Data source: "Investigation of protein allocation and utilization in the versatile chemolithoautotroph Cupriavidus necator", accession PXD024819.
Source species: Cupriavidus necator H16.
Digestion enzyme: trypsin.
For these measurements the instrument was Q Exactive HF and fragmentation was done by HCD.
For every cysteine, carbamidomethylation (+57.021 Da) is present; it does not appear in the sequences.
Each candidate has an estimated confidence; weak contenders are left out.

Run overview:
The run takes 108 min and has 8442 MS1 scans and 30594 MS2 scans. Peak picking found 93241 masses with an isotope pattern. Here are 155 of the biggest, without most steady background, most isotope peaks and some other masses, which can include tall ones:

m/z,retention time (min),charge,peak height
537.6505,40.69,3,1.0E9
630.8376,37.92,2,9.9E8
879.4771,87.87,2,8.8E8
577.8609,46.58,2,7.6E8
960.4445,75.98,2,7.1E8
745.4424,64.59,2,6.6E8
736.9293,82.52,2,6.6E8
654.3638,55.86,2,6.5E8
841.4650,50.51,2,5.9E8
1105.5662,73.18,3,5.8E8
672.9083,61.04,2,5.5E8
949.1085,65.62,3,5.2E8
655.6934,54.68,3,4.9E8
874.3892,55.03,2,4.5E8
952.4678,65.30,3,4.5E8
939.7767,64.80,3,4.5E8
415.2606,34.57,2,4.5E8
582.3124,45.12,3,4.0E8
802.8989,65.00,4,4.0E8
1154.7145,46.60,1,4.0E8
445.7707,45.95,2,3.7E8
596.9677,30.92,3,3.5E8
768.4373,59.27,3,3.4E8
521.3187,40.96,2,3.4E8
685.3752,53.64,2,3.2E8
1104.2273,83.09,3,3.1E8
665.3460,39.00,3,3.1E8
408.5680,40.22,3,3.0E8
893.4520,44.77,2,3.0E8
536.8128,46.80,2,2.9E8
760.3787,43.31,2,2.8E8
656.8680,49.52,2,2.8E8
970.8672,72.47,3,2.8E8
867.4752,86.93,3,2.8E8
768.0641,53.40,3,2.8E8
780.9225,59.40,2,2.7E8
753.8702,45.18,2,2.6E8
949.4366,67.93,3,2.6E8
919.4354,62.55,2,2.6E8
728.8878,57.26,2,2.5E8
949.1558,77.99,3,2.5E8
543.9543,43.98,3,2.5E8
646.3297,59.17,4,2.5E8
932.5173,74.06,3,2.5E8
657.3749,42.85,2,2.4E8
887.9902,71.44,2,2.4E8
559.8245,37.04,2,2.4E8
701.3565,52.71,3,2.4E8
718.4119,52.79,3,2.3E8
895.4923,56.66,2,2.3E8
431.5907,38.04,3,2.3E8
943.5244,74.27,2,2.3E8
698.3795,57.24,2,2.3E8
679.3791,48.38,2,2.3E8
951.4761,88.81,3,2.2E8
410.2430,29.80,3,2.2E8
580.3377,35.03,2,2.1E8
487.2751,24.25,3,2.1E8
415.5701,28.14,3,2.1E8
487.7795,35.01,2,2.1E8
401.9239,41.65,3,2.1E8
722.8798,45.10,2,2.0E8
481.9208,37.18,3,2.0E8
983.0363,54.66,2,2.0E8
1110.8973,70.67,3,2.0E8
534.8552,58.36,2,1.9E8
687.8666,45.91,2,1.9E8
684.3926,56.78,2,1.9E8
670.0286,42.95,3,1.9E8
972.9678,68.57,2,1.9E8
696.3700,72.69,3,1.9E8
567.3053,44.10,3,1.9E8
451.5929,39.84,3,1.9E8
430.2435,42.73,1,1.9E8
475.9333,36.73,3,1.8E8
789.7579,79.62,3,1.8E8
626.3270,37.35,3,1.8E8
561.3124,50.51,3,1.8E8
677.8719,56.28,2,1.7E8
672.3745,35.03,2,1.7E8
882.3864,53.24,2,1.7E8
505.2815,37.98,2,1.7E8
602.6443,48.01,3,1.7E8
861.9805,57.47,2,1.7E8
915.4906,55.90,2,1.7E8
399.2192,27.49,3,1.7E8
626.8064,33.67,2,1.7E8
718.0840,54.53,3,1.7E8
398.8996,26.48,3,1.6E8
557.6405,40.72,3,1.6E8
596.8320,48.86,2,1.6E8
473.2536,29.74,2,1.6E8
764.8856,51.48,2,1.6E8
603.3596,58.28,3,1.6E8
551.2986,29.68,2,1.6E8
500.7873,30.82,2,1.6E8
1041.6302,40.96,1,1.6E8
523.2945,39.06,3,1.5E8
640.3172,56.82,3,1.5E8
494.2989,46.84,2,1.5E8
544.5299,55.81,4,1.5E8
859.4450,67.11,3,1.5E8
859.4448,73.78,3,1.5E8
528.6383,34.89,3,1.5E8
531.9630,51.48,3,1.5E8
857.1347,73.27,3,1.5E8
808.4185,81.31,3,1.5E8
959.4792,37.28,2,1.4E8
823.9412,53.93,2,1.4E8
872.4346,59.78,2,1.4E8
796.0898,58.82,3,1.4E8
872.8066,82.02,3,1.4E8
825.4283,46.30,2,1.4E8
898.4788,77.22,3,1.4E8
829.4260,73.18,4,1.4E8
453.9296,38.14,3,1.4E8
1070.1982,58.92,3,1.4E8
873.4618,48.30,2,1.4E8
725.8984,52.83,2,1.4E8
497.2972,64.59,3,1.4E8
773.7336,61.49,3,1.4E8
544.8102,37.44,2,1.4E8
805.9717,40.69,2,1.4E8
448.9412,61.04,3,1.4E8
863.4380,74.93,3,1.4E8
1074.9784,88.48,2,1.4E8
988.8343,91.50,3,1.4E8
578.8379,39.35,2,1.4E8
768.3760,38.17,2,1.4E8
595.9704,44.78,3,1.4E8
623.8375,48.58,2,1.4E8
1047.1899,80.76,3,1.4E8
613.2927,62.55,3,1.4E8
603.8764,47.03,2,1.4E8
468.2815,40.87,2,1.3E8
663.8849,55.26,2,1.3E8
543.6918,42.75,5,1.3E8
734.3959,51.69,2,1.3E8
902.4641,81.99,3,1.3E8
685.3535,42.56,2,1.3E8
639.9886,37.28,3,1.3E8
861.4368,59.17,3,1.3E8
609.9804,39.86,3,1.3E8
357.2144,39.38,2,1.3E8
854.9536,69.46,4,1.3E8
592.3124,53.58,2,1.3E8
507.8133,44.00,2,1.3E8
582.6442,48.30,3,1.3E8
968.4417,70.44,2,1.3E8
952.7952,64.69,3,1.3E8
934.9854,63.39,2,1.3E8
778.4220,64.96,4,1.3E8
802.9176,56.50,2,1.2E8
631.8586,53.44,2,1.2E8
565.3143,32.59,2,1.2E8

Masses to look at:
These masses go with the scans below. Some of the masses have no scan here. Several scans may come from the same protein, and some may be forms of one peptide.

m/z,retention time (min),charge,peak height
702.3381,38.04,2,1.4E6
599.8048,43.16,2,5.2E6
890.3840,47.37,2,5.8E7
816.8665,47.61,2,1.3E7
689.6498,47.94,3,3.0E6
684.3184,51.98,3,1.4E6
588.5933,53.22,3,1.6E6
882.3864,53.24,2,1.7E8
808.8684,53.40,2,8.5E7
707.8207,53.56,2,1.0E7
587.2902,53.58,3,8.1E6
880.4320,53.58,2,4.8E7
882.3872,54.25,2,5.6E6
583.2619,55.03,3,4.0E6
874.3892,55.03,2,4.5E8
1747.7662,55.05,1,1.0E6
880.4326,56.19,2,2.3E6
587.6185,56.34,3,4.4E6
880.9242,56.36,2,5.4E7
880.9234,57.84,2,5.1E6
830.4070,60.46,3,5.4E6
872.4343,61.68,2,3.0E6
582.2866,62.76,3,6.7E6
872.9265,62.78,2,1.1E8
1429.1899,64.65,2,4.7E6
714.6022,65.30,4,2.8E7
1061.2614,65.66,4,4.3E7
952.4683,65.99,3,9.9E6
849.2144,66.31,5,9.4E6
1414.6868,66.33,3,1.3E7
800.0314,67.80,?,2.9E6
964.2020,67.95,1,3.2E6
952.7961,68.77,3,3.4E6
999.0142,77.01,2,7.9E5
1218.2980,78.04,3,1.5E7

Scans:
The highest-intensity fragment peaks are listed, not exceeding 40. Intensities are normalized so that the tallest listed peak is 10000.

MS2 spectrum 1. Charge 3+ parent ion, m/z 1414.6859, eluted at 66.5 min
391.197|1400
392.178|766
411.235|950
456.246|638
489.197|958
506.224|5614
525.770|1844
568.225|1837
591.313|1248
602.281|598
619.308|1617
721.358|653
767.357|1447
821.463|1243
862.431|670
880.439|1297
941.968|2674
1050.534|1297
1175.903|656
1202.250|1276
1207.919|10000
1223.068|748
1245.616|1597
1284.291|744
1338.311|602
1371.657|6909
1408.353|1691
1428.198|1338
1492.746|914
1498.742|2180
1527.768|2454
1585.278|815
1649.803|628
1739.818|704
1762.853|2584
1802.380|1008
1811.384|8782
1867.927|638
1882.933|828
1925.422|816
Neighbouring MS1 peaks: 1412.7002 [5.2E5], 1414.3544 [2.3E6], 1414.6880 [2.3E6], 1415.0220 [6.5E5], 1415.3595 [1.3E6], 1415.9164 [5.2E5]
Fragment matches: 391.197 (b3), 411.235 (y6++), 489.197 (b4-NH3), 506.224 (b4), 525.770 (y8++), 568.225 (int PPEED), 591.313 (a5), 602.281 (b5-NH3), 619.308 (b5), 721.358 (y11++), 821.463 (y6), 941.968 (y15++), 1050.534 (y8), 1223.068 (y20++), 1338.311 (y34+++), 1371.657 (y23++), 1408.353 (precursor-NH3+++), 1428.198 (y24++), 1498.742 (b13), 1527.768 (y26++), 1585.278 (y27++), 1649.803 (y28++), 1762.853 (y30++), 1802.380 (y31-H2O++), 1811.384 (y31++), 1867.927 (y32++), 1882.933 (y15), 1925.422 (y33++)
Leading candidate: NLYDLPPEEDAKIPTVCSSLDQALEYLDNDREFLTR at M+2 (probable)

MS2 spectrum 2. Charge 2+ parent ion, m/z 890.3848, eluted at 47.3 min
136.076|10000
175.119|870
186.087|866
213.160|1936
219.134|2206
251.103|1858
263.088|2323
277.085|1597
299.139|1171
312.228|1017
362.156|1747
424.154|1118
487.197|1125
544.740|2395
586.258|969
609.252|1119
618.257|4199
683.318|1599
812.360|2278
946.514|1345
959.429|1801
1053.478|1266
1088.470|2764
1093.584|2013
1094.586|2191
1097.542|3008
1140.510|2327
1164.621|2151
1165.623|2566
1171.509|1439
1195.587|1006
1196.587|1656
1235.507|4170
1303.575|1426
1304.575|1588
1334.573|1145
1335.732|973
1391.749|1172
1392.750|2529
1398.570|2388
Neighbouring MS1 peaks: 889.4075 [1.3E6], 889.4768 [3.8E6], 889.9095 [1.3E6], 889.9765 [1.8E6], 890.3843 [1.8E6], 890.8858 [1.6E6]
Fragment matches: 136.076 (Imm-Y), 219.134 (y2), 251.103 (int YS), 277.085 (int EM[+15.9949]), 424.154 (int FEM[+15.9949]), 487.197 (b4), 544.740 (b9++), 609.252 (b10-H2O++), 618.257 (b10++), 683.318 (b6), 812.360 (b7), 959.429 (b8), 1088.470 (b9), 1171.509 (b10-CH4SO), 1235.507 (b10), 1334.573 (b11-CH4SO), 1398.570 (b11)
Leading candidate: M[+15.9949]TTHPVEFEM[+15.9949]YYSL (secure)
Apparently also in the isolation window: MMVLYSGTTCPFSQR, charge 2, m/z 889.41; its peaks: 175.119 (y1), 263.088 (b2), 362.156 (b3), 1053.478 (y9), 1140.510 (y10), 1303.575 (y11)

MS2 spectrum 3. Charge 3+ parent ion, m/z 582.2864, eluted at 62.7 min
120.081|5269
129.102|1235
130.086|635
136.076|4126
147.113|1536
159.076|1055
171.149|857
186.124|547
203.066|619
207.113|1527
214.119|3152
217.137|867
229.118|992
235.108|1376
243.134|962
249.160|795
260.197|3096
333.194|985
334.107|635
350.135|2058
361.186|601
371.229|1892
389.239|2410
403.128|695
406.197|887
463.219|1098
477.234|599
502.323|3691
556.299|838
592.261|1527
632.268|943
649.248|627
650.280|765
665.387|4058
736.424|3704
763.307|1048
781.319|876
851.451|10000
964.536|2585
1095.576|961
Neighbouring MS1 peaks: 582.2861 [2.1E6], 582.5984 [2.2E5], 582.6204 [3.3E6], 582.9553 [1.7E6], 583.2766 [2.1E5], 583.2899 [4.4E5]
Fragment matches: 120.081 (Imm-F), 129.102 (y1-H2O), 130.086 (y1-NH3), 136.076 (Imm-Y), 147.113 (y1), 186.124 (a3), 203.066 (int SN[+0.9840]), 207.113 (int FS-CO), 214.119 (b3), 229.118 (int ID), 235.108 (int FS), 243.134 (int IE), 260.197 (y2), 333.194 (y5++), 334.107 (int N[+0.9840]SM), 350.135 (int FSN[+0.9840]), 361.186 (b4), 371.229 (y3-H2O), 389.239 (y3), 406.197 (int YIE), 463.219 (int IDAY), 477.234 (int AYIE), 502.323 (y4), 632.268 (b7-H2O), 650.280 (b7), 665.387 (y5), 736.424 (y6), 763.307 (b8-H2O), 781.319 (b8), 851.451 (y7), 964.536 (y8), 1095.576 (y9)
Leading candidate: GGVFSN[+0.9840]SMIDAYIELK (probable)

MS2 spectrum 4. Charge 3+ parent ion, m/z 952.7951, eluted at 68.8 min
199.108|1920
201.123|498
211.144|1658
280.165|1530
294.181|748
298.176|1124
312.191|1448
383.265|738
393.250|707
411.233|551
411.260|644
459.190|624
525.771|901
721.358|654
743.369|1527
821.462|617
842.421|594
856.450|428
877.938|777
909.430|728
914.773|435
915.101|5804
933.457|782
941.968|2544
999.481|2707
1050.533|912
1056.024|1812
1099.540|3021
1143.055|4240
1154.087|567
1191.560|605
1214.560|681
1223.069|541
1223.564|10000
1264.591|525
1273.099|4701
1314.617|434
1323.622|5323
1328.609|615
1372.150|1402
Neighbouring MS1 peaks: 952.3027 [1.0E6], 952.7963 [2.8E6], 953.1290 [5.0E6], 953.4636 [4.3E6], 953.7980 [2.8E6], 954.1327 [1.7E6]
Fragment matches: nothing assigned
Leading candidate: not identified

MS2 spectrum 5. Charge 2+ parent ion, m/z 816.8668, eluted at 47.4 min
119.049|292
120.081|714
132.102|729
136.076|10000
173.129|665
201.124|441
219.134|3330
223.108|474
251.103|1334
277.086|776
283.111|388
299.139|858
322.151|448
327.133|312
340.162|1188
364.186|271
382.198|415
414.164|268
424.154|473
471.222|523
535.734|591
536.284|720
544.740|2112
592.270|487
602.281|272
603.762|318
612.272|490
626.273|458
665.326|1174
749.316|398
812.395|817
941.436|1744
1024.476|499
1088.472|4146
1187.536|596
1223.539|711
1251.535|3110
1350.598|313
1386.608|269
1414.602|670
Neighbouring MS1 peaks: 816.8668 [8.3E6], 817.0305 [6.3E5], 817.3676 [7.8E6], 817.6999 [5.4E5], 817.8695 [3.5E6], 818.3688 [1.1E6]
Relative to scan 2, this peptide measures about 147.04 Da lighter. The peaks in common include that scan's y2. Moved by the same mass: that scan's b4 to 340.162 (b3 here), b6 to 536.284 (b5 here), b7 to 665.326 (b6 here), b8 to 812.395 (b7 here), b9 to 941.436 (b8 here).
Fragment matches: 120.081 (Imm-F), 132.102 (y1), 136.076 (Imm-Y), 201.124 (y2-H2O), 219.134 (y2), 223.108 (int YS-CO), 251.103 (int YS), 277.086 (int EM[+15.9949]), 299.139 (int YY-CO), 322.151 (b3-H2O), 327.133 (int YY), 340.162 (b3), 364.186 (y3-H2O), 382.198 (y3), 414.164 (int YYS), 424.154 (int FEM[+15.9949]), 471.222 (b8++), 535.734 (b9-H2O++), 536.284 (b5), 544.740 (b9++), 602.281 (int PVEFE), 626.273 (b10++), 665.326 (b6), 749.316 (int PVEFEM[+15.9949]), 812.395 (b7), 941.436 (b8), 1024.476 (b9-CH4SO), 1088.472 (b9), 1187.536 (b10-CH4SO), 1223.539 (a10), 1251.535 (b10), 1350.598 (b11-CH4SO), 1386.608 (a11), 1414.602 (b11)
Leading candidate: TTHPVEFEM[+15.9949]YYSL (secure)

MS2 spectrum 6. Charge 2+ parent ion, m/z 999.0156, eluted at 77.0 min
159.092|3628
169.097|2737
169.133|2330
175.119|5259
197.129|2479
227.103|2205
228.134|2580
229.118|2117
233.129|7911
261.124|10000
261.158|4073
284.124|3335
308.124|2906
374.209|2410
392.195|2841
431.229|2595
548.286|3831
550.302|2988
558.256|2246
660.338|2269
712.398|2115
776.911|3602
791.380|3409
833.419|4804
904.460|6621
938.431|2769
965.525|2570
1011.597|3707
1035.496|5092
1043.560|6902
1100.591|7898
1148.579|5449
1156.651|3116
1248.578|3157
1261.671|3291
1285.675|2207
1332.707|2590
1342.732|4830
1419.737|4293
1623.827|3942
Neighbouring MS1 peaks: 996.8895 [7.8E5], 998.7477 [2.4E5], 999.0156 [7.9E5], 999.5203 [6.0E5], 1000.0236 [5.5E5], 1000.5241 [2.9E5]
Fragment matches: 229.118 (int LD), 233.129 (a2), 261.124 (b2), 261.158 (y2), 374.209 (b3), 392.195 (y3), 431.229 (b4), 548.286 (y5), 833.419 (y8), 904.460 (y9), 1035.496 (y10), 1148.579 (y11), 1261.671 (y12), 1332.707 (y13), 1419.737 (y14), 1623.827 (y16)
Leading candidate: PYLGFSALLMAGLDGVMNK (secure)

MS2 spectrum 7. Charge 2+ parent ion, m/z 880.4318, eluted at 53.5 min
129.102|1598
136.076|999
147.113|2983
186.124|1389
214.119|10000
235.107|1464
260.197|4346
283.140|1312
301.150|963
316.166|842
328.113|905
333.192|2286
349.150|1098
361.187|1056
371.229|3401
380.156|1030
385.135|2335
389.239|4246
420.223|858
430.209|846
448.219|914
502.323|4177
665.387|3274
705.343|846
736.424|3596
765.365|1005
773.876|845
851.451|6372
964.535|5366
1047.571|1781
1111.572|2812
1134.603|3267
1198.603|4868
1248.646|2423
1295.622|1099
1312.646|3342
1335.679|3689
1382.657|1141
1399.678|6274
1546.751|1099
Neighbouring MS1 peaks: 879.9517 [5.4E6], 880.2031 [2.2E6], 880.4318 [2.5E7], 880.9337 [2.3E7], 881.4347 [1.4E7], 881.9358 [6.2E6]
Compared with scan 3, the neutral mass is about 15.01 Da heavier. Recurring here: that scan's y1, y2, y3, y4, y5, y6, y7 and y8.
Fragment matches: 129.102 (y1-H2O), 136.076 (Imm-Y), 147.113 (y1), 186.124 (a3), 214.119 (b3), 235.107 (int FS), 260.197 (y2), 333.192 (a4), 349.150 (int FSN), 361.187 (b4), 371.229 (y3-H2O), 389.239 (y3), 420.223 (a5), 430.209 (b5-H2O), 448.219 (b5), 502.323 (y4), 665.387 (y5), 736.424 (y6), 765.365 (y13-NH3++), 773.876 (y13++), 851.451 (y7), 964.535 (y8), 1047.571 (y9-CH4SO), 1111.572 (y9), 1134.603 (y10-CH4SO), 1198.603 (y10), 1248.646 (y11-CH4SO), 1295.622 (y11-NH3), 1312.646 (y11), 1335.679 (y12-CH4SO), 1382.657 (y12-NH3), 1399.678 (y12), 1546.751 (y13)
Leading candidate: GGVFSNSM[+15.9949]IDAYIELK (secure)

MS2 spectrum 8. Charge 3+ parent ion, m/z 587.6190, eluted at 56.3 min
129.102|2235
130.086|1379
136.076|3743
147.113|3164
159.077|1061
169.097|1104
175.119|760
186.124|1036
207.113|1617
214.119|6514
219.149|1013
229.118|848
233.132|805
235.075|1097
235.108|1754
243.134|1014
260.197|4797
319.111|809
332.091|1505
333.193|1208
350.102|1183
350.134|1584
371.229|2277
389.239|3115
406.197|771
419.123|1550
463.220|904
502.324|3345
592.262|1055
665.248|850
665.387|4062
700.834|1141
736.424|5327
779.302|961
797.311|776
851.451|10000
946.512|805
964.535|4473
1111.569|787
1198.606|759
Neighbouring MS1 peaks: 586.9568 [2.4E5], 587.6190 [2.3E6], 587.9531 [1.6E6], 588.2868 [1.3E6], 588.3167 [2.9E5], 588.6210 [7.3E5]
Compared with scan 7, this peptide measures about 0.99 Da heavier. Shared peaks include scan 7's y3, y4, y5, y6, y7, y8, y9 and y10.
Fragment matches: 129.102 (y1-H2O), 130.086 (y1-NH3), 136.076 (Imm-Y), 147.113 (y1), 186.124 (a3), 207.113 (int FS-CO), 214.119 (b3), 229.118 (int ID), 235.075 (int SM[+15.9949]), 235.108 (int FS), 243.134 (int IE), 260.197 (y2), 332.091 (int N[+0.9840]SM[+15.9949]-H2O), 333.193 (y5++), 350.102 (int N[+0.9840]SM[+15.9949]), 350.134 (int FSN[+0.9840]), 371.229 (y3-H2O), 389.239 (y3), 406.197 (int YIE), 463.220 (int IDAY), 502.324 (y4), 665.387 (y5), 700.834 (y12++), 736.424 (y6), 779.302 (b8-H2O), 797.311 (b8), 851.451 (y7), 964.535 (y8), 1111.569 (y9), 1198.606 (y10)
Leading candidate: GGVFSN[+0.9840]SM[+15.9949]IDAYIELK (probable)

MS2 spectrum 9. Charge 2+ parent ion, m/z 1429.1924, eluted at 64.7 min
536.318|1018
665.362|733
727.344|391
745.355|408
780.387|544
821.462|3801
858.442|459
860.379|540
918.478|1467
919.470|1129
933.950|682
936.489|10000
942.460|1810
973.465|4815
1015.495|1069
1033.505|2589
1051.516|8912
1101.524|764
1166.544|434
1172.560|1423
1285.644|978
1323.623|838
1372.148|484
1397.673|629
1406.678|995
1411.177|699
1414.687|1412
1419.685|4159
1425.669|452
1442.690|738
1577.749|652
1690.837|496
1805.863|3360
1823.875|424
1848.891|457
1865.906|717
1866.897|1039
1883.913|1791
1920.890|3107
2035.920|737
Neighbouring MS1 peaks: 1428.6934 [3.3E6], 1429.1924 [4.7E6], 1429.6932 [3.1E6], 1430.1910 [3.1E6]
Fragment matches: 536.318 (y4), 665.362 (y5), 727.344 (b7-H2O), 745.355 (b7), 821.462 (y6), 858.442 (b8), 918.478 (y7-H2O), 919.470 (y7-NH3), 933.950 (y15-NH3++), 936.489 (y7), 942.460 (y15++), 973.465 (b9), 1033.505 (y8-H2O), 1051.516 (y8), 1101.524 (b10), 1166.544 (y9), 1172.560 (b11), 1285.644 (b12), 1323.623 (y22++), 1372.148 (y23++), 1397.673 (b13-NH3), 1414.687 (b13), 1419.685 (precursor-H2O++), 1425.669 (y11-NH3), 1442.690 (y11), 1577.749 (b14), 1690.837 (b15), 1805.863 (b16), 1865.906 (y15-H2O), 1866.897 (y15-NH3), 1883.913 (y15), 1920.890 (b17), 2035.920 (b18)
Leading candidate: IPTVCSSLDQALEYLDN[+0.9840]DREFLTR at M+1 (probable)

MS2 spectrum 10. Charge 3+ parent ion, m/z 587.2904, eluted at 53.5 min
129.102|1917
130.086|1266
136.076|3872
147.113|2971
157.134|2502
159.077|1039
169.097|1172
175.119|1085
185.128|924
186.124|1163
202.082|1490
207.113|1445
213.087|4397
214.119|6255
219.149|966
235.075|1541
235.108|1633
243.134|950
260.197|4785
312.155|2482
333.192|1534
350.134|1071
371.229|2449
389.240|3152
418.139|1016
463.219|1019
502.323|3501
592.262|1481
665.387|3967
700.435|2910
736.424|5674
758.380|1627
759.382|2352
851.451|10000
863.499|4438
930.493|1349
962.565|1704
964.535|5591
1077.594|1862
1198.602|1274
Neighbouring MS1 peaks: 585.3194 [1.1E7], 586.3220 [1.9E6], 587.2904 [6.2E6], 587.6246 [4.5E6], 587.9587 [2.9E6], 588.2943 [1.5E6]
The same neutral mass as scan 7, in a different charge state and at about the same time. The peaks in common include that scan's y2, y3, y4, y5, y6, y7, y8 and y10.
Fragment matches: 129.102 (y1-H2O), 130.086 (y1-NH3), 136.076 (Imm-Y), 147.113 (y1), 186.124 (a3), 202.082 (int SN), 207.113 (int FS-CO), 214.119 (b3), 235.075 (int SM[+15.9949]), 235.108 (int FS), 243.134 (int IE), 260.197 (y2), 350.134 (int DAY), 371.229 (y3-H2O), 389.240 (y3), 463.219 (int IDAY), 502.323 (y4), 665.387 (y5), 736.424 (y6), 851.451 (y7), 964.535 (y8), 1198.602 (y10)
Leading candidate: GGVFSNSM[+15.9949]IDAYIELK (secure)

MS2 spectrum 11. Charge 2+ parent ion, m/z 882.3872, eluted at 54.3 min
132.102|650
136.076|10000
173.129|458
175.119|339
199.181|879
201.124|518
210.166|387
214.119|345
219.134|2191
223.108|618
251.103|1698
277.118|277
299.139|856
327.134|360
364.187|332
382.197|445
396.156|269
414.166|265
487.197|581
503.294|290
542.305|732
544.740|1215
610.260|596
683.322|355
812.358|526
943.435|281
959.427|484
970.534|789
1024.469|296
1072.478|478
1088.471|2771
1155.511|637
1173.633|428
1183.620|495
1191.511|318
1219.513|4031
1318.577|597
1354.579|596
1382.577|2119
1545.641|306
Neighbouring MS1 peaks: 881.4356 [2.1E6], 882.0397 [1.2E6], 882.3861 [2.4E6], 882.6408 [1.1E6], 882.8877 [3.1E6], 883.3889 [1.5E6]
Compared with scan 2, the neutral mass is about 16.00 Da lighter. Shared peaks include that scan's b4, b6, b7, b8, b9, b9++ and y2. Moved by the same mass, divided by the ion's charge: that scan's b10 to 1219.513, b10++ to 610.260, b11 to 1382.577.
Fragment matches: 132.102 (y1), 136.076 (Imm-Y), 201.124 (y2-H2O), 219.134 (y2), 223.108 (int YS-CO), 251.103 (int YS), 277.118 (int EF), 299.139 (int YY-CO), 327.134 (int YY), 364.187 (y3-H2O), 382.197 (y3), 396.156 (int YYS-H2O), 414.166 (int YYS), 487.197 (b4), 544.740 (b9++), 610.260 (b10++), 683.322 (b6), 812.358 (b7), 959.427 (b8), 1024.469 (b9-CH4SO), 1088.471 (b9), 1155.511 (b10-CH4SO), 1191.511 (a10), 1219.513 (b10), 1318.577 (b11-CH4SO), 1354.579 (a11), 1382.577 (b11), 1545.641 (b12)
Leading candidate: M[+15.9949]TTHPVEFEMYYSL (secure)

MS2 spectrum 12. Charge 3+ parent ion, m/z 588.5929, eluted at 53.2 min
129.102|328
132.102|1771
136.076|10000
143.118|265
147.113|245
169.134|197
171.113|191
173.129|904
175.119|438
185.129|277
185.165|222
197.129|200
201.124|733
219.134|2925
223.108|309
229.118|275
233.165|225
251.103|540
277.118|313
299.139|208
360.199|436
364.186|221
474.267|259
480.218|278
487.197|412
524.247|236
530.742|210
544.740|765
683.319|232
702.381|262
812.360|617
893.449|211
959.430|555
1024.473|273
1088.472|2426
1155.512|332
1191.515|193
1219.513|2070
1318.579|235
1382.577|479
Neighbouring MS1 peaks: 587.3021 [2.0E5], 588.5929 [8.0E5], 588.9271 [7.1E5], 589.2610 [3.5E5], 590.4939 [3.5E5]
The same neutral mass as scan 11, in a different charge state. Shared peaks include scan 11's b7, b8, b9, b9++, b10, b11, y1 and y2.
Fragment matches: 132.102 (y1), 136.076 (Imm-Y), 169.134 (int PV-CO), 197.129 (int PV), 201.124 (y2-H2O), 219.134 (y2), 223.108 (int YS-CO), 229.118 (int VE), 251.103 (int YS), 277.118 (int EF), 364.186 (y3-H2O), 480.218 (b8++), 487.197 (b4), 544.740 (b9++), 683.319 (b6), 812.360 (b7), 959.430 (b8), 1024.473 (b9-CH4SO), 1088.472 (b9), 1155.512 (b10-CH4SO), 1191.515 (a10), 1219.513 (b10), 1318.579 (b11-CH4SO), 1382.577 (b11)
Leading candidate: M[+15.9949]TTHPVEFEMYYSL (secure)

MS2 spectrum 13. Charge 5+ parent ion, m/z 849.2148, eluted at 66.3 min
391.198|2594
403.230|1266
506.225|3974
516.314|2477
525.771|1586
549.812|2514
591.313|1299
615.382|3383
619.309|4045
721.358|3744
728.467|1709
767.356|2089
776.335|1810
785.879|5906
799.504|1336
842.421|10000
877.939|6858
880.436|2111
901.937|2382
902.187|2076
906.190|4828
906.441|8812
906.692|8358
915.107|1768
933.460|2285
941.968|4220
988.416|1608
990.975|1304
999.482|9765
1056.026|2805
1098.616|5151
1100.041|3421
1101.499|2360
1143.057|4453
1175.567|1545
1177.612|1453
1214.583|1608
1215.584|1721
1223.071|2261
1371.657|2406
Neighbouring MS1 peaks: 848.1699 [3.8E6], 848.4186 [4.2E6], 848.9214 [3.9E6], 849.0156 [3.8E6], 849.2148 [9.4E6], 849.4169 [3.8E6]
Fragment matches: 391.198 (b3), 506.225 (b4), 525.771 (y8++), 591.313 (a5), 619.309 (b5), 721.358 (y11++), 785.879 (y12++), 842.421 (y13++), 877.939 (y14++), 933.460 (y15-NH3++), 941.968 (y15++), 990.975 (y16-NH3++), 999.482 (y16++), 1056.026 (y17++), 1143.057 (y19++), 1175.567 (y30+++), 1223.071 (y20++), 1371.657 (y23++)
Leading candidate: NLYDLPPEEDAKIPTVCSSLDQALEYLDNDREFLTR at M+2 (probable)

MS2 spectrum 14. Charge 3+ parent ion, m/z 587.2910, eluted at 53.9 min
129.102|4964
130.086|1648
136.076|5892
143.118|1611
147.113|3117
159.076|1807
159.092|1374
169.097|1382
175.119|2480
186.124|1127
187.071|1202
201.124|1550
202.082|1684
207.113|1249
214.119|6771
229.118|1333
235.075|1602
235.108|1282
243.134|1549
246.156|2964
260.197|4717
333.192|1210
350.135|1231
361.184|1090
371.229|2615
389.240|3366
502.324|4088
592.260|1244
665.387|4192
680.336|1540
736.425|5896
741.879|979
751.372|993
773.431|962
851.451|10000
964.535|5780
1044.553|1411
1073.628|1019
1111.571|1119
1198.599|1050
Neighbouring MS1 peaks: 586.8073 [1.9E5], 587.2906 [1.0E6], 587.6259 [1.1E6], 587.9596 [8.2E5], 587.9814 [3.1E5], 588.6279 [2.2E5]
The same precursor as scan 10 and at about the same time. Shared peaks include scan 10's y2, y3, y4, y5, y6, y7, y8 and y10.
Fragment matches: 129.102 (y1-H2O), 130.086 (y1-NH3), 136.076 (Imm-Y), 147.113 (y1), 159.076 (int DA-CO), 186.124 (a3), 187.071 (int DA), 201.124 (int ID-CO), 202.082 (int SN), 207.113 (int FS-CO), 214.119 (b3), 229.118 (int ID), 235.075 (int SM[+15.9949]), 235.108 (int FS), 243.134 (int IE), 260.197 (y2), 333.192 (a4), 350.135 (int DAY), 361.184 (b4), 371.229 (y3-H2O), 389.240 (y3), 502.324 (y4), 665.387 (y5), 736.425 (y6), 851.451 (y7), 964.535 (y8), 1111.571 (y9), 1198.599 (y10)
Leading candidate: GGVFSNSM[+15.9949]IDAYIELK (secure)

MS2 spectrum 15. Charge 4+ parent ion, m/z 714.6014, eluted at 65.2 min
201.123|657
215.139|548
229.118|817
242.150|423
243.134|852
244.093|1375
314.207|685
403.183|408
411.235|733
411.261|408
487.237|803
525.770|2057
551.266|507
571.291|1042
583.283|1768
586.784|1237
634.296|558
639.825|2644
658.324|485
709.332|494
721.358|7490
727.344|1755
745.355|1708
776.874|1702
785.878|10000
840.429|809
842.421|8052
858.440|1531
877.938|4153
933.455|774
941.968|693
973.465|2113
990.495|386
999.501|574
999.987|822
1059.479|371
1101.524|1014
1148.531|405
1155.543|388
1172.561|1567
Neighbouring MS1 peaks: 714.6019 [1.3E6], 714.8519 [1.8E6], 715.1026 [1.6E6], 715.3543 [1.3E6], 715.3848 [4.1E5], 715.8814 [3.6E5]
Fragment matches: 201.123 (int TV), 215.139 (int IT), 229.118 (int LD), 243.134 (int LE), 244.093 (int DQ), 314.207 (int ITV), 403.183 (int SSLD), 411.235 (y6++), 411.261 (b4), 525.770 (y8++), 571.291 (b5), 583.283 (y9++), 639.825 (y10++), 658.324 (b6), 721.358 (y11++), 727.344 (b7-H2O), 745.355 (b7), 776.874 (y12-H2O++), 785.878 (y12++), 840.429 (b8-H2O), 842.421 (y13++), 858.440 (b8), 877.938 (y14++), 933.455 (y15-NH3++), 941.968 (y15++), 973.465 (b9), 1101.524 (b10), 1148.531 (y9-NH3), 1155.543 (b11-NH3), 1172.561 (b11)
Leading candidate: PITVCSSLDQALEYLDNDREFLTR (uncertain); or IPTVCSSLDQALEYLDNDREFLTR (outside chance)
The order of two neighbouring residues is in doubt.

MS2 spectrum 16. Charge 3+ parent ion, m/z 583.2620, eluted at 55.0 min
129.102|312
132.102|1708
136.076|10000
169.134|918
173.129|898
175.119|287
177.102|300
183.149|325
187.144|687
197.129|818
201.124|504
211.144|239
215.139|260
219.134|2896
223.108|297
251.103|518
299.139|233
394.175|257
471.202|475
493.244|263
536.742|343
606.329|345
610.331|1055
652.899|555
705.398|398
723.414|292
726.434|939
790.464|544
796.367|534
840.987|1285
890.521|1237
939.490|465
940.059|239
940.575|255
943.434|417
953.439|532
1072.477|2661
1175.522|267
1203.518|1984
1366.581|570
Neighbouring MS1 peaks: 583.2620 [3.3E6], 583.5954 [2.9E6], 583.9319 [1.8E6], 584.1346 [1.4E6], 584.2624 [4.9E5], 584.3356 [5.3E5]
Compared with scan 12, the neutral mass is about 15.99 Da lighter. Shared peaks include scan 12's y1 and y2. Moved by the same mass, divided by the ion's charge: that scan's b4 to 471.202, b7 to 796.367, b8 to 943.434, b9 to 1072.477, b9++ to 536.742.
Fragment matches: 132.102 (y1), 136.076 (Imm-Y), 169.134 (int PV-CO), 197.129 (int PV), 201.124 (y2-H2O), 219.134 (y2), 223.108 (int YS-CO), 251.103 (int YS), 471.202 (b4), 536.742 (b9++), 796.367 (b7), 943.434 (b8), 1072.477 (b9), 1175.522 (a10), 1203.518 (b10), 1366.581 (b11)
Leading candidate: MTTHPVEFEMYYSL (secure)

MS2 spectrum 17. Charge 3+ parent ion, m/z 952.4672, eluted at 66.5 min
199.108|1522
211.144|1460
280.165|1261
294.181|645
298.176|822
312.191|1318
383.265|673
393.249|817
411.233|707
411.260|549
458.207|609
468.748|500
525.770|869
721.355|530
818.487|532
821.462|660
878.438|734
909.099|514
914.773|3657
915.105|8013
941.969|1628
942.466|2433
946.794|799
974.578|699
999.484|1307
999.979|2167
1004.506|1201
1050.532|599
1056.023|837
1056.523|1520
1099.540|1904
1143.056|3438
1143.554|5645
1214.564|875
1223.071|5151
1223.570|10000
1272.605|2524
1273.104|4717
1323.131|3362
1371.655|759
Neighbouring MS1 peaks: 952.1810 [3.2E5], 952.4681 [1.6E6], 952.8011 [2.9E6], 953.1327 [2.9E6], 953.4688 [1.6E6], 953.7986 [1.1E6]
Fragment matches: 199.108 (int PT), 211.144 (b2), 280.165 (int PTV-H2O), 294.181 (b3-H2O), 298.176 (int PTV), 312.191 (b3), 383.265 (a4), 393.249 (b4-H2O), 411.233 (y6++), 411.260 (b4), 458.207 (int PTVC), 468.748 (y7++), 525.770 (y8++), 721.355 (y11++), 821.462 (y6), 914.773 (y23+++), 915.105 (y23+++ M+1), 941.969 (y15++), 942.466 (y15++ M+1), 946.794 (precursor-NH3+++), 999.484 (y16++), 999.979 (y16++ M+1), 1050.532 (y8), 1056.023 (y17++), 1056.523 (y17++ M+1), 1099.540 (y18++), 1143.056 (y19++), 1143.554 (y19++ M+1), 1214.564 (y20-NH3++), 1223.071 (y20++), 1223.570 (y20++ M+1), 1272.605 (y21++), 1273.104 (y21++ M+1), 1323.131 (y22++), 1371.655 (y23++)
Leading candidate: IPTVCSSLDQALEYLDNDREFLTR (secure)

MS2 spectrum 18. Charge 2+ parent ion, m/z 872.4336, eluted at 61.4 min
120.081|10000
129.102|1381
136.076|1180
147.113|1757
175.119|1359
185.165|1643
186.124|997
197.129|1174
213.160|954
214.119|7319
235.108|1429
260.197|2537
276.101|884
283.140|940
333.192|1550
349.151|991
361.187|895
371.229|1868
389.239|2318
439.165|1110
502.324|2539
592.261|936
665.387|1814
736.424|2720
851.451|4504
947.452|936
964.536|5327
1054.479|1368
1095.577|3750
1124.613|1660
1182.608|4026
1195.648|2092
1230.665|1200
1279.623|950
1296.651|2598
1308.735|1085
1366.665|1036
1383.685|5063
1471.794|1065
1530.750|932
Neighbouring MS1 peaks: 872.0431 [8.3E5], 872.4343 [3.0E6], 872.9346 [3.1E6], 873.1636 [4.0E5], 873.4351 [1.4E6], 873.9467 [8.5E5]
Relative to scan 3, this peptide measures about 0.98 Da lighter. Shared peaks include scan 3's y2, y3, y4, y5, y6, y7, y8 and y9.
Fragment matches: 120.081 (Imm-F), 129.102 (y1-H2O), 136.076 (Imm-Y), 147.113 (y1), 186.124 (a3), 214.119 (b3), 235.108 (int FS), 260.197 (y2), 333.192 (a4), 349.151 (int FSN), 361.187 (b4), 371.229 (y3-H2O), 389.239 (y3), 502.324 (y4), 665.387 (y5), 736.424 (y6), 851.451 (y7), 964.536 (y8), 1095.577 (y9), 1182.608 (y10), 1279.623 (y11-NH3), 1296.651 (y11), 1366.665 (y12-NH3), 1383.685 (y12), 1530.750 (y13)
Leading candidate: GGVFSNSMIDAYIELK (secure)

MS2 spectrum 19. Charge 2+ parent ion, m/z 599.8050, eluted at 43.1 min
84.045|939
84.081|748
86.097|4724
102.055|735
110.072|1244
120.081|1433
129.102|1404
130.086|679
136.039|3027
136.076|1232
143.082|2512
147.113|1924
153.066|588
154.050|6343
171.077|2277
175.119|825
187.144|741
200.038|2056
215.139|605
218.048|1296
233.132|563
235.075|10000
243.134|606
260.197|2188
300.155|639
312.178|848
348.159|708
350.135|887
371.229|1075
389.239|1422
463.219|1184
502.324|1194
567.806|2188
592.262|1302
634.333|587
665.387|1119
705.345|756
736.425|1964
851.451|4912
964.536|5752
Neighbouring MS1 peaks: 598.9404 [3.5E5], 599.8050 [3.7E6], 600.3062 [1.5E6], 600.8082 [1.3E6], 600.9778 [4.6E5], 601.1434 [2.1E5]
Against scan 7, the neutral mass is about 561.25 Da lighter. Shared peaks include that scan's y1, y2, y3, y4, y5, y6, y7 and y8.
Fragment matches: 84.045 (Imm-E-H2O), 84.081 (Imm-K-NH3), 86.097 (Imm-L/I), 102.055 (Imm-E), 129.102 (y1-H2O), 130.086 (y1-NH3), 136.076 (Imm-Y), 147.113 (y1), 171.077 (b2-CH4SO), 215.139 (int IE-CO), 235.075 (b2), 243.134 (int IE), 260.197 (y2), 300.155 (int IDA), 348.159 (b3), 350.135 (int DAY), 371.229 (y3-H2O), 389.239 (y3), 463.219 (int IDAY), 502.324 (y4), 567.806 (precursor-CH4SO++), 665.387 (y5), 736.425 (y6), 851.451 (y7), 964.536 (y8)
Leading candidate: SM[+15.9949]IDAYIELK (secure)

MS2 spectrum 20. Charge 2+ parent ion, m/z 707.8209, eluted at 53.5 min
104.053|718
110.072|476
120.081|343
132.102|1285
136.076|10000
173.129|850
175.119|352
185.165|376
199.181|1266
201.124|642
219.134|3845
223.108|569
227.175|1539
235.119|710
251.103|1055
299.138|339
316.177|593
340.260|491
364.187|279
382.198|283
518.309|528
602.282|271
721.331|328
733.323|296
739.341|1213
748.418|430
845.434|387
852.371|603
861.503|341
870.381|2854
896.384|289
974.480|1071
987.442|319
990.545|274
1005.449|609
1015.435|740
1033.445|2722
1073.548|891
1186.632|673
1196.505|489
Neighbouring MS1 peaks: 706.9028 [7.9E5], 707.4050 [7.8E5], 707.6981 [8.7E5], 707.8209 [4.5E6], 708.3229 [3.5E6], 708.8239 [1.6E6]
Compared with scan 16, the neutral mass is about 333.14 Da lighter. The peaks in common include scan 16's y1 and y2. Shifted by that mass: scan 16's b9 to 739.341 (b6 here), b10 to 870.381 (b7 here), b11 to 1033.445 (b8 here).
Fragment matches: 104.053 (Imm-M), 110.072 (Imm-H), 120.081 (Imm-F), 132.102 (y1), 136.076 (Imm-Y), 201.124 (y2-H2O), 219.134 (y2), 223.108 (int YS-CO), 235.119 (b2), 251.103 (int YS), 316.177 (b3-H2O), 364.187 (y3-H2O), 382.198 (y3), 602.282 (int PVEFE), 721.331 (b6-H2O), 733.323 (int PVEFEM), 739.341 (b6), 852.371 (b7-H2O), 870.381 (b7), 1005.449 (a8), 1015.435 (b8-H2O), 1033.445 (b8), 1196.505 (b9)
Leading candidate: HPVEFEMYYSL (secure)

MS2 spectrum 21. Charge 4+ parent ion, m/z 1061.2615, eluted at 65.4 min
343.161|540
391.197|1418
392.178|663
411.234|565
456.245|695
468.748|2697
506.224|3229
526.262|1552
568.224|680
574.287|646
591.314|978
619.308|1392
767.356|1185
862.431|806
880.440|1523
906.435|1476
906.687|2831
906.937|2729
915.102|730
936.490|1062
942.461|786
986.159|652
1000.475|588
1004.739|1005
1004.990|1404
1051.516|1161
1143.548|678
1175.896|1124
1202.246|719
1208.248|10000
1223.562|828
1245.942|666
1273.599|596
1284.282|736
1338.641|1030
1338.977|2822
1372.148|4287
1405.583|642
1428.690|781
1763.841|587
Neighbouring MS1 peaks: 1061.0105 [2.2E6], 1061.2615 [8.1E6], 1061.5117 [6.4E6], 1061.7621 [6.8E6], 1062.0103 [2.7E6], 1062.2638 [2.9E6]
Fragment matches: 391.197 (b3), 411.234 (y6++), 468.748 (y7++), 506.224 (b4), 526.262 (y8++), 568.224 (int PPEED), 591.314 (a5), 619.308 (b5), 915.102 (y23+++), 936.490 (y7), 942.461 (b8), 1051.516 (y8), 1143.548 (y19++), 1175.896 (y30+++), 1208.248 (y31+++), 1223.562 (y20++), 1245.942 (y32+++), 1284.282 (y33+++), 1338.641 (y34+++), 1338.977 (y34+++ M+1), 1372.148 (y23++), 1428.690 (y24++)
Leading candidate: NLYDLPPEEDAKIPTVCSSLDQALEYLDN[+0.9840]DREFLTR at M+1 (probable)

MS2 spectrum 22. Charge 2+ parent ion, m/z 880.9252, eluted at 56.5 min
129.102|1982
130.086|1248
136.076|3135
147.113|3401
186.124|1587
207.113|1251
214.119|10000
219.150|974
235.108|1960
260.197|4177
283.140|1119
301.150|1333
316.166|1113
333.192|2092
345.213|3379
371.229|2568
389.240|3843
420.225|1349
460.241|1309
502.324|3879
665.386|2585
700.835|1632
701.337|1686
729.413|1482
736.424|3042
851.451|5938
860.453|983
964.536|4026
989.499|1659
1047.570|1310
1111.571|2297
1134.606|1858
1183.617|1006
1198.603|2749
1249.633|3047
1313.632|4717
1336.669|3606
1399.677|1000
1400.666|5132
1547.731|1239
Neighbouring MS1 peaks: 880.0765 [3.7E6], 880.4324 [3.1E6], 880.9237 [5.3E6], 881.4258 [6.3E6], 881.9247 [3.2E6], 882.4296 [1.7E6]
Same neutral mass as scan 8, at another charge and at about the same time. The peaks in common include that scan's y4, y5, y6, y7, y8, y9, y10 and y12++.
Fragment matches: 129.102 (y1-H2O), 130.086 (y1-NH3), 136.076 (Imm-Y), 147.113 (y1), 186.124 (a3), 207.113 (int FS-CO), 214.119 (b3), 235.108 (int FS), 260.197 (y2), 371.229 (y3-H2O), 389.240 (y3), 502.324 (y4), 665.386 (y5), 700.835 (y12++), 701.337 (y12++ M+1), 736.424 (y6), 851.451 (y7), 964.536 (y8), 1047.570 (y9-CH4SO), 1111.571 (y9), 1134.606 (y10-CH4SO), 1198.603 (y10), 1249.633 (y11-CH4SO), 1313.632 (y11), 1336.669 (y12-CH4SO), 1400.666 (y12), 1547.731 (y13)
Leading candidate: GGVFSN[+0.9840]SM[+15.9949]IDAYIELK (secure)

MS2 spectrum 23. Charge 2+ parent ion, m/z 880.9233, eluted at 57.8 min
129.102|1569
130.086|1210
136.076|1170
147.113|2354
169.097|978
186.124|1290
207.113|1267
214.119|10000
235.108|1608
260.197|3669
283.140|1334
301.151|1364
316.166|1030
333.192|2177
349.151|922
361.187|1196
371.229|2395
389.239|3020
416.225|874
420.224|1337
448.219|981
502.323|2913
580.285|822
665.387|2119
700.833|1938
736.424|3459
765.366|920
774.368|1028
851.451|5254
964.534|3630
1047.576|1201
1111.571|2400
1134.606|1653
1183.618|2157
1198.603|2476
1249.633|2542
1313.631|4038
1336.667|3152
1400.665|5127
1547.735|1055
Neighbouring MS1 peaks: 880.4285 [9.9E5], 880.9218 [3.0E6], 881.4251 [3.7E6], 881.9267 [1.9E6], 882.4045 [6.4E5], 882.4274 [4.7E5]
Same neutral mass as scan 8, at another charge. Recurring here: that scan's y4, y5, y6, y7, y8, y9, y10 and y12++.
Fragment matches: 129.102 (y1-H2O), 130.086 (y1-NH3), 136.076 (Imm-Y), 147.113 (y1), 186.124 (a3), 207.113 (int FS-CO), 214.119 (b3), 235.108 (int FS), 260.197 (y2), 333.192 (a4), 361.187 (b4), 371.229 (y3-H2O), 389.239 (y3), 420.224 (a5), 448.219 (b5), 502.323 (y4), 665.387 (y5), 700.833 (y12++), 736.424 (y6), 765.366 (y13-H2O++), 774.368 (y13++), 851.451 (y7), 964.534 (y8), 1047.576 (y9-CH4SO), 1111.571 (y9), 1134.606 (y10-CH4SO), 1198.603 (y10), 1249.633 (y11-CH4SO), 1313.631 (y11), 1336.667 (y12-CH4SO), 1400.665 (y12), 1547.735 (y13)
Leading candidate: GGVFSN[+0.9840]SM[+15.9949]IDAYIELK (secure)

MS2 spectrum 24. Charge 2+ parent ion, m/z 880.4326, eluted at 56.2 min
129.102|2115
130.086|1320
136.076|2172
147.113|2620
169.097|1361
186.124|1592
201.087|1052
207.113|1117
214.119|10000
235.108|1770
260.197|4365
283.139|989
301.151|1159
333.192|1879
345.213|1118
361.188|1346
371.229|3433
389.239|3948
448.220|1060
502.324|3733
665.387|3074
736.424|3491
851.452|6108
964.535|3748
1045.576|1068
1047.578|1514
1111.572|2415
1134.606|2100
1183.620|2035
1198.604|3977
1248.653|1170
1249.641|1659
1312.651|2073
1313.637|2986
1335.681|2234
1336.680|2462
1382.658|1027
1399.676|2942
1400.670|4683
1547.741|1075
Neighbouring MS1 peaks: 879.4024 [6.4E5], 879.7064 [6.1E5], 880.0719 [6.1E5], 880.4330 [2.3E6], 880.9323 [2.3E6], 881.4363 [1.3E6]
The same neutral mass as scan 14, in a different charge state, but 2 min later. Recurring here: scan 14's y3, y4, y5, y6, y7, y8, y9 and y10.
Fragment matches: 129.102 (y1-H2O), 130.086 (y1-NH3), 136.076 (Imm-Y), 147.113 (y1), 186.124 (a3), 207.113 (int FS-CO), 214.119 (b3), 235.108 (int FS), 260.197 (y2), 333.192 (a4), 361.188 (b4), 371.229 (y3-H2O), 389.239 (y3), 448.220 (b5), 502.324 (y4), 665.387 (y5), 736.424 (y6), 851.452 (y7), 964.535 (y8), 1047.578 (y9-CH4SO), 1111.572 (y9), 1134.606 (y10-CH4SO), 1198.604 (y10), 1248.653 (y11-CH4SO), 1312.651 (y11), 1335.681 (y12-CH4SO), 1336.680 (y12-CH4SO M+1), 1382.658 (y12-NH3), 1399.676 (y12), 1400.670 (y12 M+1)
Leading candidate: GGVFSNSM[+15.9949]IDAYIELK (secure)

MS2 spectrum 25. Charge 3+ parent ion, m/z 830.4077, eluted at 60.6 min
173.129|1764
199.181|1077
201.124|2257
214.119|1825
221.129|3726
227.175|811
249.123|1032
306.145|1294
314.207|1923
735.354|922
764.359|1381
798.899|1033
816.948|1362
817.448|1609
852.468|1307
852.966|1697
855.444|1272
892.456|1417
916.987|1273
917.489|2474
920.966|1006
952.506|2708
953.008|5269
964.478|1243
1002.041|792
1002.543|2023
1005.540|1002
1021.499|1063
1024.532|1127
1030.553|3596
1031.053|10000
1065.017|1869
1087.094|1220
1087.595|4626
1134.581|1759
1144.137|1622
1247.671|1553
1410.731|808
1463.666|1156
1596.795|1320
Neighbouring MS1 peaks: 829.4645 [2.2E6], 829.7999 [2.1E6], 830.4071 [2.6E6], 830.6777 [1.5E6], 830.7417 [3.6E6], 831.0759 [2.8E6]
Compared with scan 18, this peptide measures about 745.35 Da heavier. Recurring here: scan 18's b3. Shifted by that mass: scan 18's y1 to 892.456 (y7 here), y2 to 1005.540 (y8 here), y3 to 1134.581 (y9 here), y4 to 1247.671 (y10 here), y5 to 1410.731 (y11 here).
Fragment matches: 214.119 (b3), 764.359 (y6), 798.899 (y13++), 855.444 (y14++), 892.456 (y7), 920.966 (y15++), 964.478 (y16++), 1005.540 (y8), 1021.499 (y17++), 1065.017 (y18++), 1134.581 (y9), 1247.671 (y10), 1410.731 (y11), 1596.795 (y13)
Leading candidate: GGVFSNSMIDAYIELKMEEVTR (secure)

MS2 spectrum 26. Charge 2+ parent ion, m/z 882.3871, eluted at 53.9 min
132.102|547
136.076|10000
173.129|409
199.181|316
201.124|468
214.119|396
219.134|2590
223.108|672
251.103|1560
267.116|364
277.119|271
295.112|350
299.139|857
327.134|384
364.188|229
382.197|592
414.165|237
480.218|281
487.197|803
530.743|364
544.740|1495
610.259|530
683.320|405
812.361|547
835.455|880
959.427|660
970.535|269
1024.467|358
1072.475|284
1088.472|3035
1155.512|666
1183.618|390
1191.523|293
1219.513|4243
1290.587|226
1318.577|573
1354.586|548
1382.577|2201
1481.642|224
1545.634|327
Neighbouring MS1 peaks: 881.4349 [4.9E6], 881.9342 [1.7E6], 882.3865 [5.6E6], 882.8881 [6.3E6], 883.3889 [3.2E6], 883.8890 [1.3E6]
The same precursor as scan 11 and at about the same time. Shared peaks include that scan's b9++, b10, b10++, b11, b12, y1, y2 and y3.
Fragment matches: 132.102 (y1), 136.076 (Imm-Y), 201.124 (y2-H2O), 219.134 (y2), 223.108 (int YS-CO), 251.103 (int YS), 267.116 (int MY-CO), 277.119 (int EF), 295.112 (int MY), 299.139 (int YY-CO), 327.134 (int YY), 364.188 (y3-H2O), 382.197 (y3), 414.165 (int YYS), 480.218 (b8++), 487.197 (b4), 544.740 (b9++), 610.259 (b10++), 683.320 (b6), 812.361 (b7), 959.427 (b8), 1024.467 (b9-CH4SO), 1088.472 (b9), 1155.512 (b10-CH4SO), 1191.523 (a10), 1219.513 (b10), 1318.577 (b11-CH4SO), 1354.586 (a11), 1382.577 (b11), 1481.642 (b12-CH4SO), 1545.634 (b12)
Leading candidate: M[+15.9949]TTHPVEFEMYYSL (secure)

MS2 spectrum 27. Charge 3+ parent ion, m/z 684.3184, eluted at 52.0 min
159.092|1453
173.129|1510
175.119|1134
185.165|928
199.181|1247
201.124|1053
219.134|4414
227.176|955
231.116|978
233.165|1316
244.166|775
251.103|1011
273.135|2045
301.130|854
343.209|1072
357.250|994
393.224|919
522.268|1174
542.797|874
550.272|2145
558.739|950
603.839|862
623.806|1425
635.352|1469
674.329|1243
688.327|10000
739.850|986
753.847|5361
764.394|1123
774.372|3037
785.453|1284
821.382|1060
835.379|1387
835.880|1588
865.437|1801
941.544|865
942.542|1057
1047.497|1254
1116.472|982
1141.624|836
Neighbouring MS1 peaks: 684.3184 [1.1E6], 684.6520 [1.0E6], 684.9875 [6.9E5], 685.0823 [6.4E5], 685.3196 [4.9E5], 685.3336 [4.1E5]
Relative to scan 16, the neutral mass is about 303.17 Da heavier. Shared peaks include scan 16's y2. Shifted by that mass, divided by the ion's charge: that scan's b4 to 774.372 (b6 here), b9++ to 688.327 (b11++ here).
Fragment matches: 201.124 (y2-H2O), 219.134 (y2), 251.103 (int YS), 550.272 (b9++), 623.806 (b10++), 688.327 (b11++), 753.847 (b12++), 774.372 (b6), 835.379 (b13++), 835.880 (b13++ M+1)
Leading candidate: FRMTTHPVEFEMYYSL (probable)
Apparently also in the isolation window: NWVMIPHVTNHDEADITELEAFR, charge 4, m/z 685.08; its peaks: 175.119 (y1), 301.130 (b2), 393.224 (y3), 522.268 (y4), 635.352 (y5), 764.394 (y6), 865.437 (y7)

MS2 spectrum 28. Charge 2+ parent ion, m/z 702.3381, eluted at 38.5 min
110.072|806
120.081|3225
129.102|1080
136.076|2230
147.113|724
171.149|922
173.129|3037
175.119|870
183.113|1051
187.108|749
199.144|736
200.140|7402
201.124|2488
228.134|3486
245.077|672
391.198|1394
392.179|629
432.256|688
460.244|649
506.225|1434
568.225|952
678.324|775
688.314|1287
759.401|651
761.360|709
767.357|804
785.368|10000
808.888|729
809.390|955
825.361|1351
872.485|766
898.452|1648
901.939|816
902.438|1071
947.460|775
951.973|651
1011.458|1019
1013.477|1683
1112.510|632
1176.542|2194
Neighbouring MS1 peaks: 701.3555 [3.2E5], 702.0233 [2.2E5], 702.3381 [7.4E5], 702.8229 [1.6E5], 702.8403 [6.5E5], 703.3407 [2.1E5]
Fragment matches: 129.102 (y1-H2O), 136.076 (Imm-Y), 147.113 (y1), 200.140 (a2), 201.124 (y2-NH3), 228.134 (b2), 245.077 (int ED), 391.198 (b3), 392.179 (int LYD), 506.225 (b4), 568.225 (int PPEED), 688.314 (y6), 767.357 (y7-H2O), 785.368 (y7), 898.452 (y8), 1013.477 (y9), 1176.542 (y10)
Leading candidate: NLYDLPPEEDAK (secure)

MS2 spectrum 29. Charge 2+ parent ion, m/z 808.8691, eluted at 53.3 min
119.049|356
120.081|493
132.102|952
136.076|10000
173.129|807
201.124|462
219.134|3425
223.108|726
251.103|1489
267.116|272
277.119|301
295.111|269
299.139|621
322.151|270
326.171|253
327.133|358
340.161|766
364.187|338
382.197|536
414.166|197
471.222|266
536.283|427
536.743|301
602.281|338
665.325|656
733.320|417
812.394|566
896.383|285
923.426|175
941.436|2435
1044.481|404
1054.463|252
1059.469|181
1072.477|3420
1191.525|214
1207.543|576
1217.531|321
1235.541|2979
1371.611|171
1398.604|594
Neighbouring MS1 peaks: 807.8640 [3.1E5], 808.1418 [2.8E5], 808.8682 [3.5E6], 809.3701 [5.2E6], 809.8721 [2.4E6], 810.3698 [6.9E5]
Relative to scan 5, the neutral mass is about 16.00 Da lighter. Recurring here: scan 5's b5, b6, b7, b8, b8++, y1, y2 and y3. Shifted by that mass, divided by the ion's charge: that scan's b9 to 1072.477, b9++ to 536.743, b10 to 1235.541, b11 to 1398.604.
Fragment matches: 120.081 (Imm-F), 132.102 (y1), 136.076 (Imm-Y), 201.124 (y2-H2O), 219.134 (y2), 223.108 (int YS-CO), 251.103 (int YS), 267.116 (int MY-CO), 277.119 (int EF), 295.111 (int MY), 299.139 (int YY-CO), 322.151 (b3-H2O), 326.171 (int PVE), 327.133 (int YY), 340.161 (b3), 364.187 (y3-H2O), 382.197 (y3), 414.166 (int YYS), 471.222 (b8++), 536.283 (b5), 536.743 (b9++), 602.281 (int PVEFE), 665.325 (b6), 733.320 (int PVEFEM), 812.394 (b7), 923.426 (b8-H2O), 941.436 (b8), 1044.481 (a9), 1054.463 (b9-H2O), 1072.477 (b9), 1207.543 (a10), 1217.531 (b10-H2O), 1235.541 (b10), 1398.604 (b11)
Leading candidate: TTHPVEFEMYYSL (secure)

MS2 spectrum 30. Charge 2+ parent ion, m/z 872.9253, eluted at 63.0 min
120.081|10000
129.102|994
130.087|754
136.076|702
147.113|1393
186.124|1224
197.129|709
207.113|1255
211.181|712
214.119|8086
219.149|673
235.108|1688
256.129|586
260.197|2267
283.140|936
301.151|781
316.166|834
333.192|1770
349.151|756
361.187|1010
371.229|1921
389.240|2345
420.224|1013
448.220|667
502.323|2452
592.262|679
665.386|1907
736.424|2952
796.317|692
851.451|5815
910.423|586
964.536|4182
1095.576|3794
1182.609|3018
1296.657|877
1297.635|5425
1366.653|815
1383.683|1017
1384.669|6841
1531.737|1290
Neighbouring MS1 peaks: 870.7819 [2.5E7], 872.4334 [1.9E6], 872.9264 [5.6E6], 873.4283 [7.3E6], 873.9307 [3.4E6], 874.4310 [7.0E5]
The same neutral mass as scan 3, at another charge and at about the same time. Recurring here: that scan's y2, y3, y4, y5, y6, y7, y8 and y9.
Fragment matches: 120.081 (Imm-F), 129.102 (y1-H2O), 130.087 (y1-NH3), 136.076 (Imm-Y), 147.113 (y1), 186.124 (a3), 207.113 (int FS-CO), 214.119 (b3), 235.108 (int FS), 260.197 (y2), 333.192 (a4), 361.187 (b4), 371.229 (y3-H2O), 389.240 (y3), 420.224 (a5), 448.220 (b5), 502.323 (y4), 665.386 (y5), 736.424 (y6), 851.451 (y7), 964.536 (y8), 1095.576 (y9), 1182.609 (y10), 1297.635 (y11), 1366.653 (y12-H2O), 1384.669 (y12), 1531.737 (y13)
Leading candidate: GGVFSN[+0.9840]SMIDAYIELK (secure)

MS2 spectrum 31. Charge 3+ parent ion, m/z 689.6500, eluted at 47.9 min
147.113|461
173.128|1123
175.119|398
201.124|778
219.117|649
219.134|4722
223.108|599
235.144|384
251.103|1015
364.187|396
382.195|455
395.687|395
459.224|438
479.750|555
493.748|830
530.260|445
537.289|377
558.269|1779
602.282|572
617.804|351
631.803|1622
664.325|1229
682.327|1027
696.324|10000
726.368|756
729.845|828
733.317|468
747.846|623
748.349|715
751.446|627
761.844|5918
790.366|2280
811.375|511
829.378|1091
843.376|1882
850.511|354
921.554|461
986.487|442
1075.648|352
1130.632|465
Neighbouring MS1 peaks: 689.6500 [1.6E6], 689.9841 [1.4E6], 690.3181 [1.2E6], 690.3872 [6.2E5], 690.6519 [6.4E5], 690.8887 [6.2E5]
Compared with scan 27, this peptide measures about 15.99 Da heavier. Shared peaks include scan 27's y2. Moved by the same mass, divided by the ion's charge: scan 27's b6 to 790.366, b9++ to 558.269, b10++ to 631.803, b11++ to 696.324, b12++ to 761.844.
Fragment matches: 201.124 (y2-H2O), 219.134 (y2), 223.108 (int YS-CO), 251.103 (int YS), 364.187 (y3-H2O), 382.195 (y3), 395.687 (b6++), 493.748 (b8++), 558.269 (b9++), 602.282 (int PVEFE), 631.803 (b10++), 696.324 (b11++), 726.368 (b6-CH4SO), 733.317 (int PVEFEM), 761.844 (b12++), 790.366 (b6), 843.376 (b13++), 986.487 (b8)
Leading candidate: FRM[+15.9949]TTHPVEFEMYYSL (secure)

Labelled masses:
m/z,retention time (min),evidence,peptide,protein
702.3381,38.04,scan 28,NLYDLPPEEDAK,glnA1
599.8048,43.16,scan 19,SM[+15.9949]IDAYIELK,glnA1
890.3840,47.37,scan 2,M[+15.9949]TTHPVEFEM[+15.9949]YYSL,glnA1
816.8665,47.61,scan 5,TTHPVEFEM[+15.9949]YYSL,glnA1
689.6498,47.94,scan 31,FRM[+15.9949]TTHPVEFEMYYSL,glnA1
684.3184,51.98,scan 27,FRMTTHPVEFEMYYSL,glnA1
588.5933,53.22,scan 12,M[+15.9949]TTHPVEFEMYYSL,glnA1
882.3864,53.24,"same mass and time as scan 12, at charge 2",M[+15.9949]TTHPVEFEMYYSL,glnA1
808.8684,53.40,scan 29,TTHPVEFEMYYSL,glnA1
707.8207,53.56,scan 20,HPVEFEMYYSL,glnA1
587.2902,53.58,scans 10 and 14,GGVFSNSM[+15.9949]IDAYIELK,glnA1
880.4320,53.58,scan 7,GGVFSNSM[+15.9949]IDAYIELK,glnA1
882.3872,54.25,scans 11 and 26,M[+15.9949]TTHPVEFEMYYSL,glnA1
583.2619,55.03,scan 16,MTTHPVEFEMYYSL,glnA1
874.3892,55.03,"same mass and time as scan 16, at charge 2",MTTHPVEFEMYYSL,glnA1
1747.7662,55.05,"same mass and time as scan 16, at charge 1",MTTHPVEFEMYYSL,glnA1
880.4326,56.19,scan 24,GGVFSNSM[+15.9949]IDAYIELK,glnA1
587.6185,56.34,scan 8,GGVFSN[+0.9840]SM[+15.9949]IDAYIELK,glnA1
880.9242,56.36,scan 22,GGVFSN[+0.9840]SM[+15.9949]IDAYIELK,glnA1
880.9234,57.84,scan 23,GGVFSN[+0.9840]SM[+15.9949]IDAYIELK,glnA1
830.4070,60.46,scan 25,GGVFSNSMIDAYIELKMEEVTR,glnA1
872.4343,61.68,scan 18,GGVFSNSMIDAYIELK,glnA1
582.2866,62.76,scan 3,GGVFSN[+0.9840]SMIDAYIELK,glnA1
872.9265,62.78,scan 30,GGVFSN[+0.9840]SMIDAYIELK,glnA1
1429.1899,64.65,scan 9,IPTVCSSLDQALEYLDN[+0.9840]DREFLTR at M+1,glnA1
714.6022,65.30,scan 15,PITVCSSLDQALEYLDNDREFLTR (only a guess),-
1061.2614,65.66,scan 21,NLYDLPPEEDAKIPTVCSSLDQALEYLDN[+0.9840]DREFLTR at M+1,glnA1
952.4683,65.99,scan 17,IPTVCSSLDQALEYLDNDREFLTR,glnA1
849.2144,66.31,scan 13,NLYDLPPEEDAKIPTVCSSLDQALEYLDNDREFLTR at M+2,glnA1
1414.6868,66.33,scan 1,NLYDLPPEEDAKIPTVCSSLDQALEYLDNDREFLTR at M+2,glnA1
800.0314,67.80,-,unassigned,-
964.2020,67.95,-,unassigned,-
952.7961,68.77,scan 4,unassigned,-
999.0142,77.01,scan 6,PYLGFSALLMAGLDGVMNK,glnA1
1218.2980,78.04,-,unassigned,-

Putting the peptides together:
- Scans 1, 2, 3, 5, 6, 7, 8, 9, 10, 11, 12, 13, 14, 16, 17, 18, 19, 20, 21, 22, 23, 24, 25, 26, 27, 28, 29, 30 and 31: 11 peptides of Glutamine synthetase (glnA1, Q0K990). These scans cover residues 370-388 and 398-471 of its 471 residues.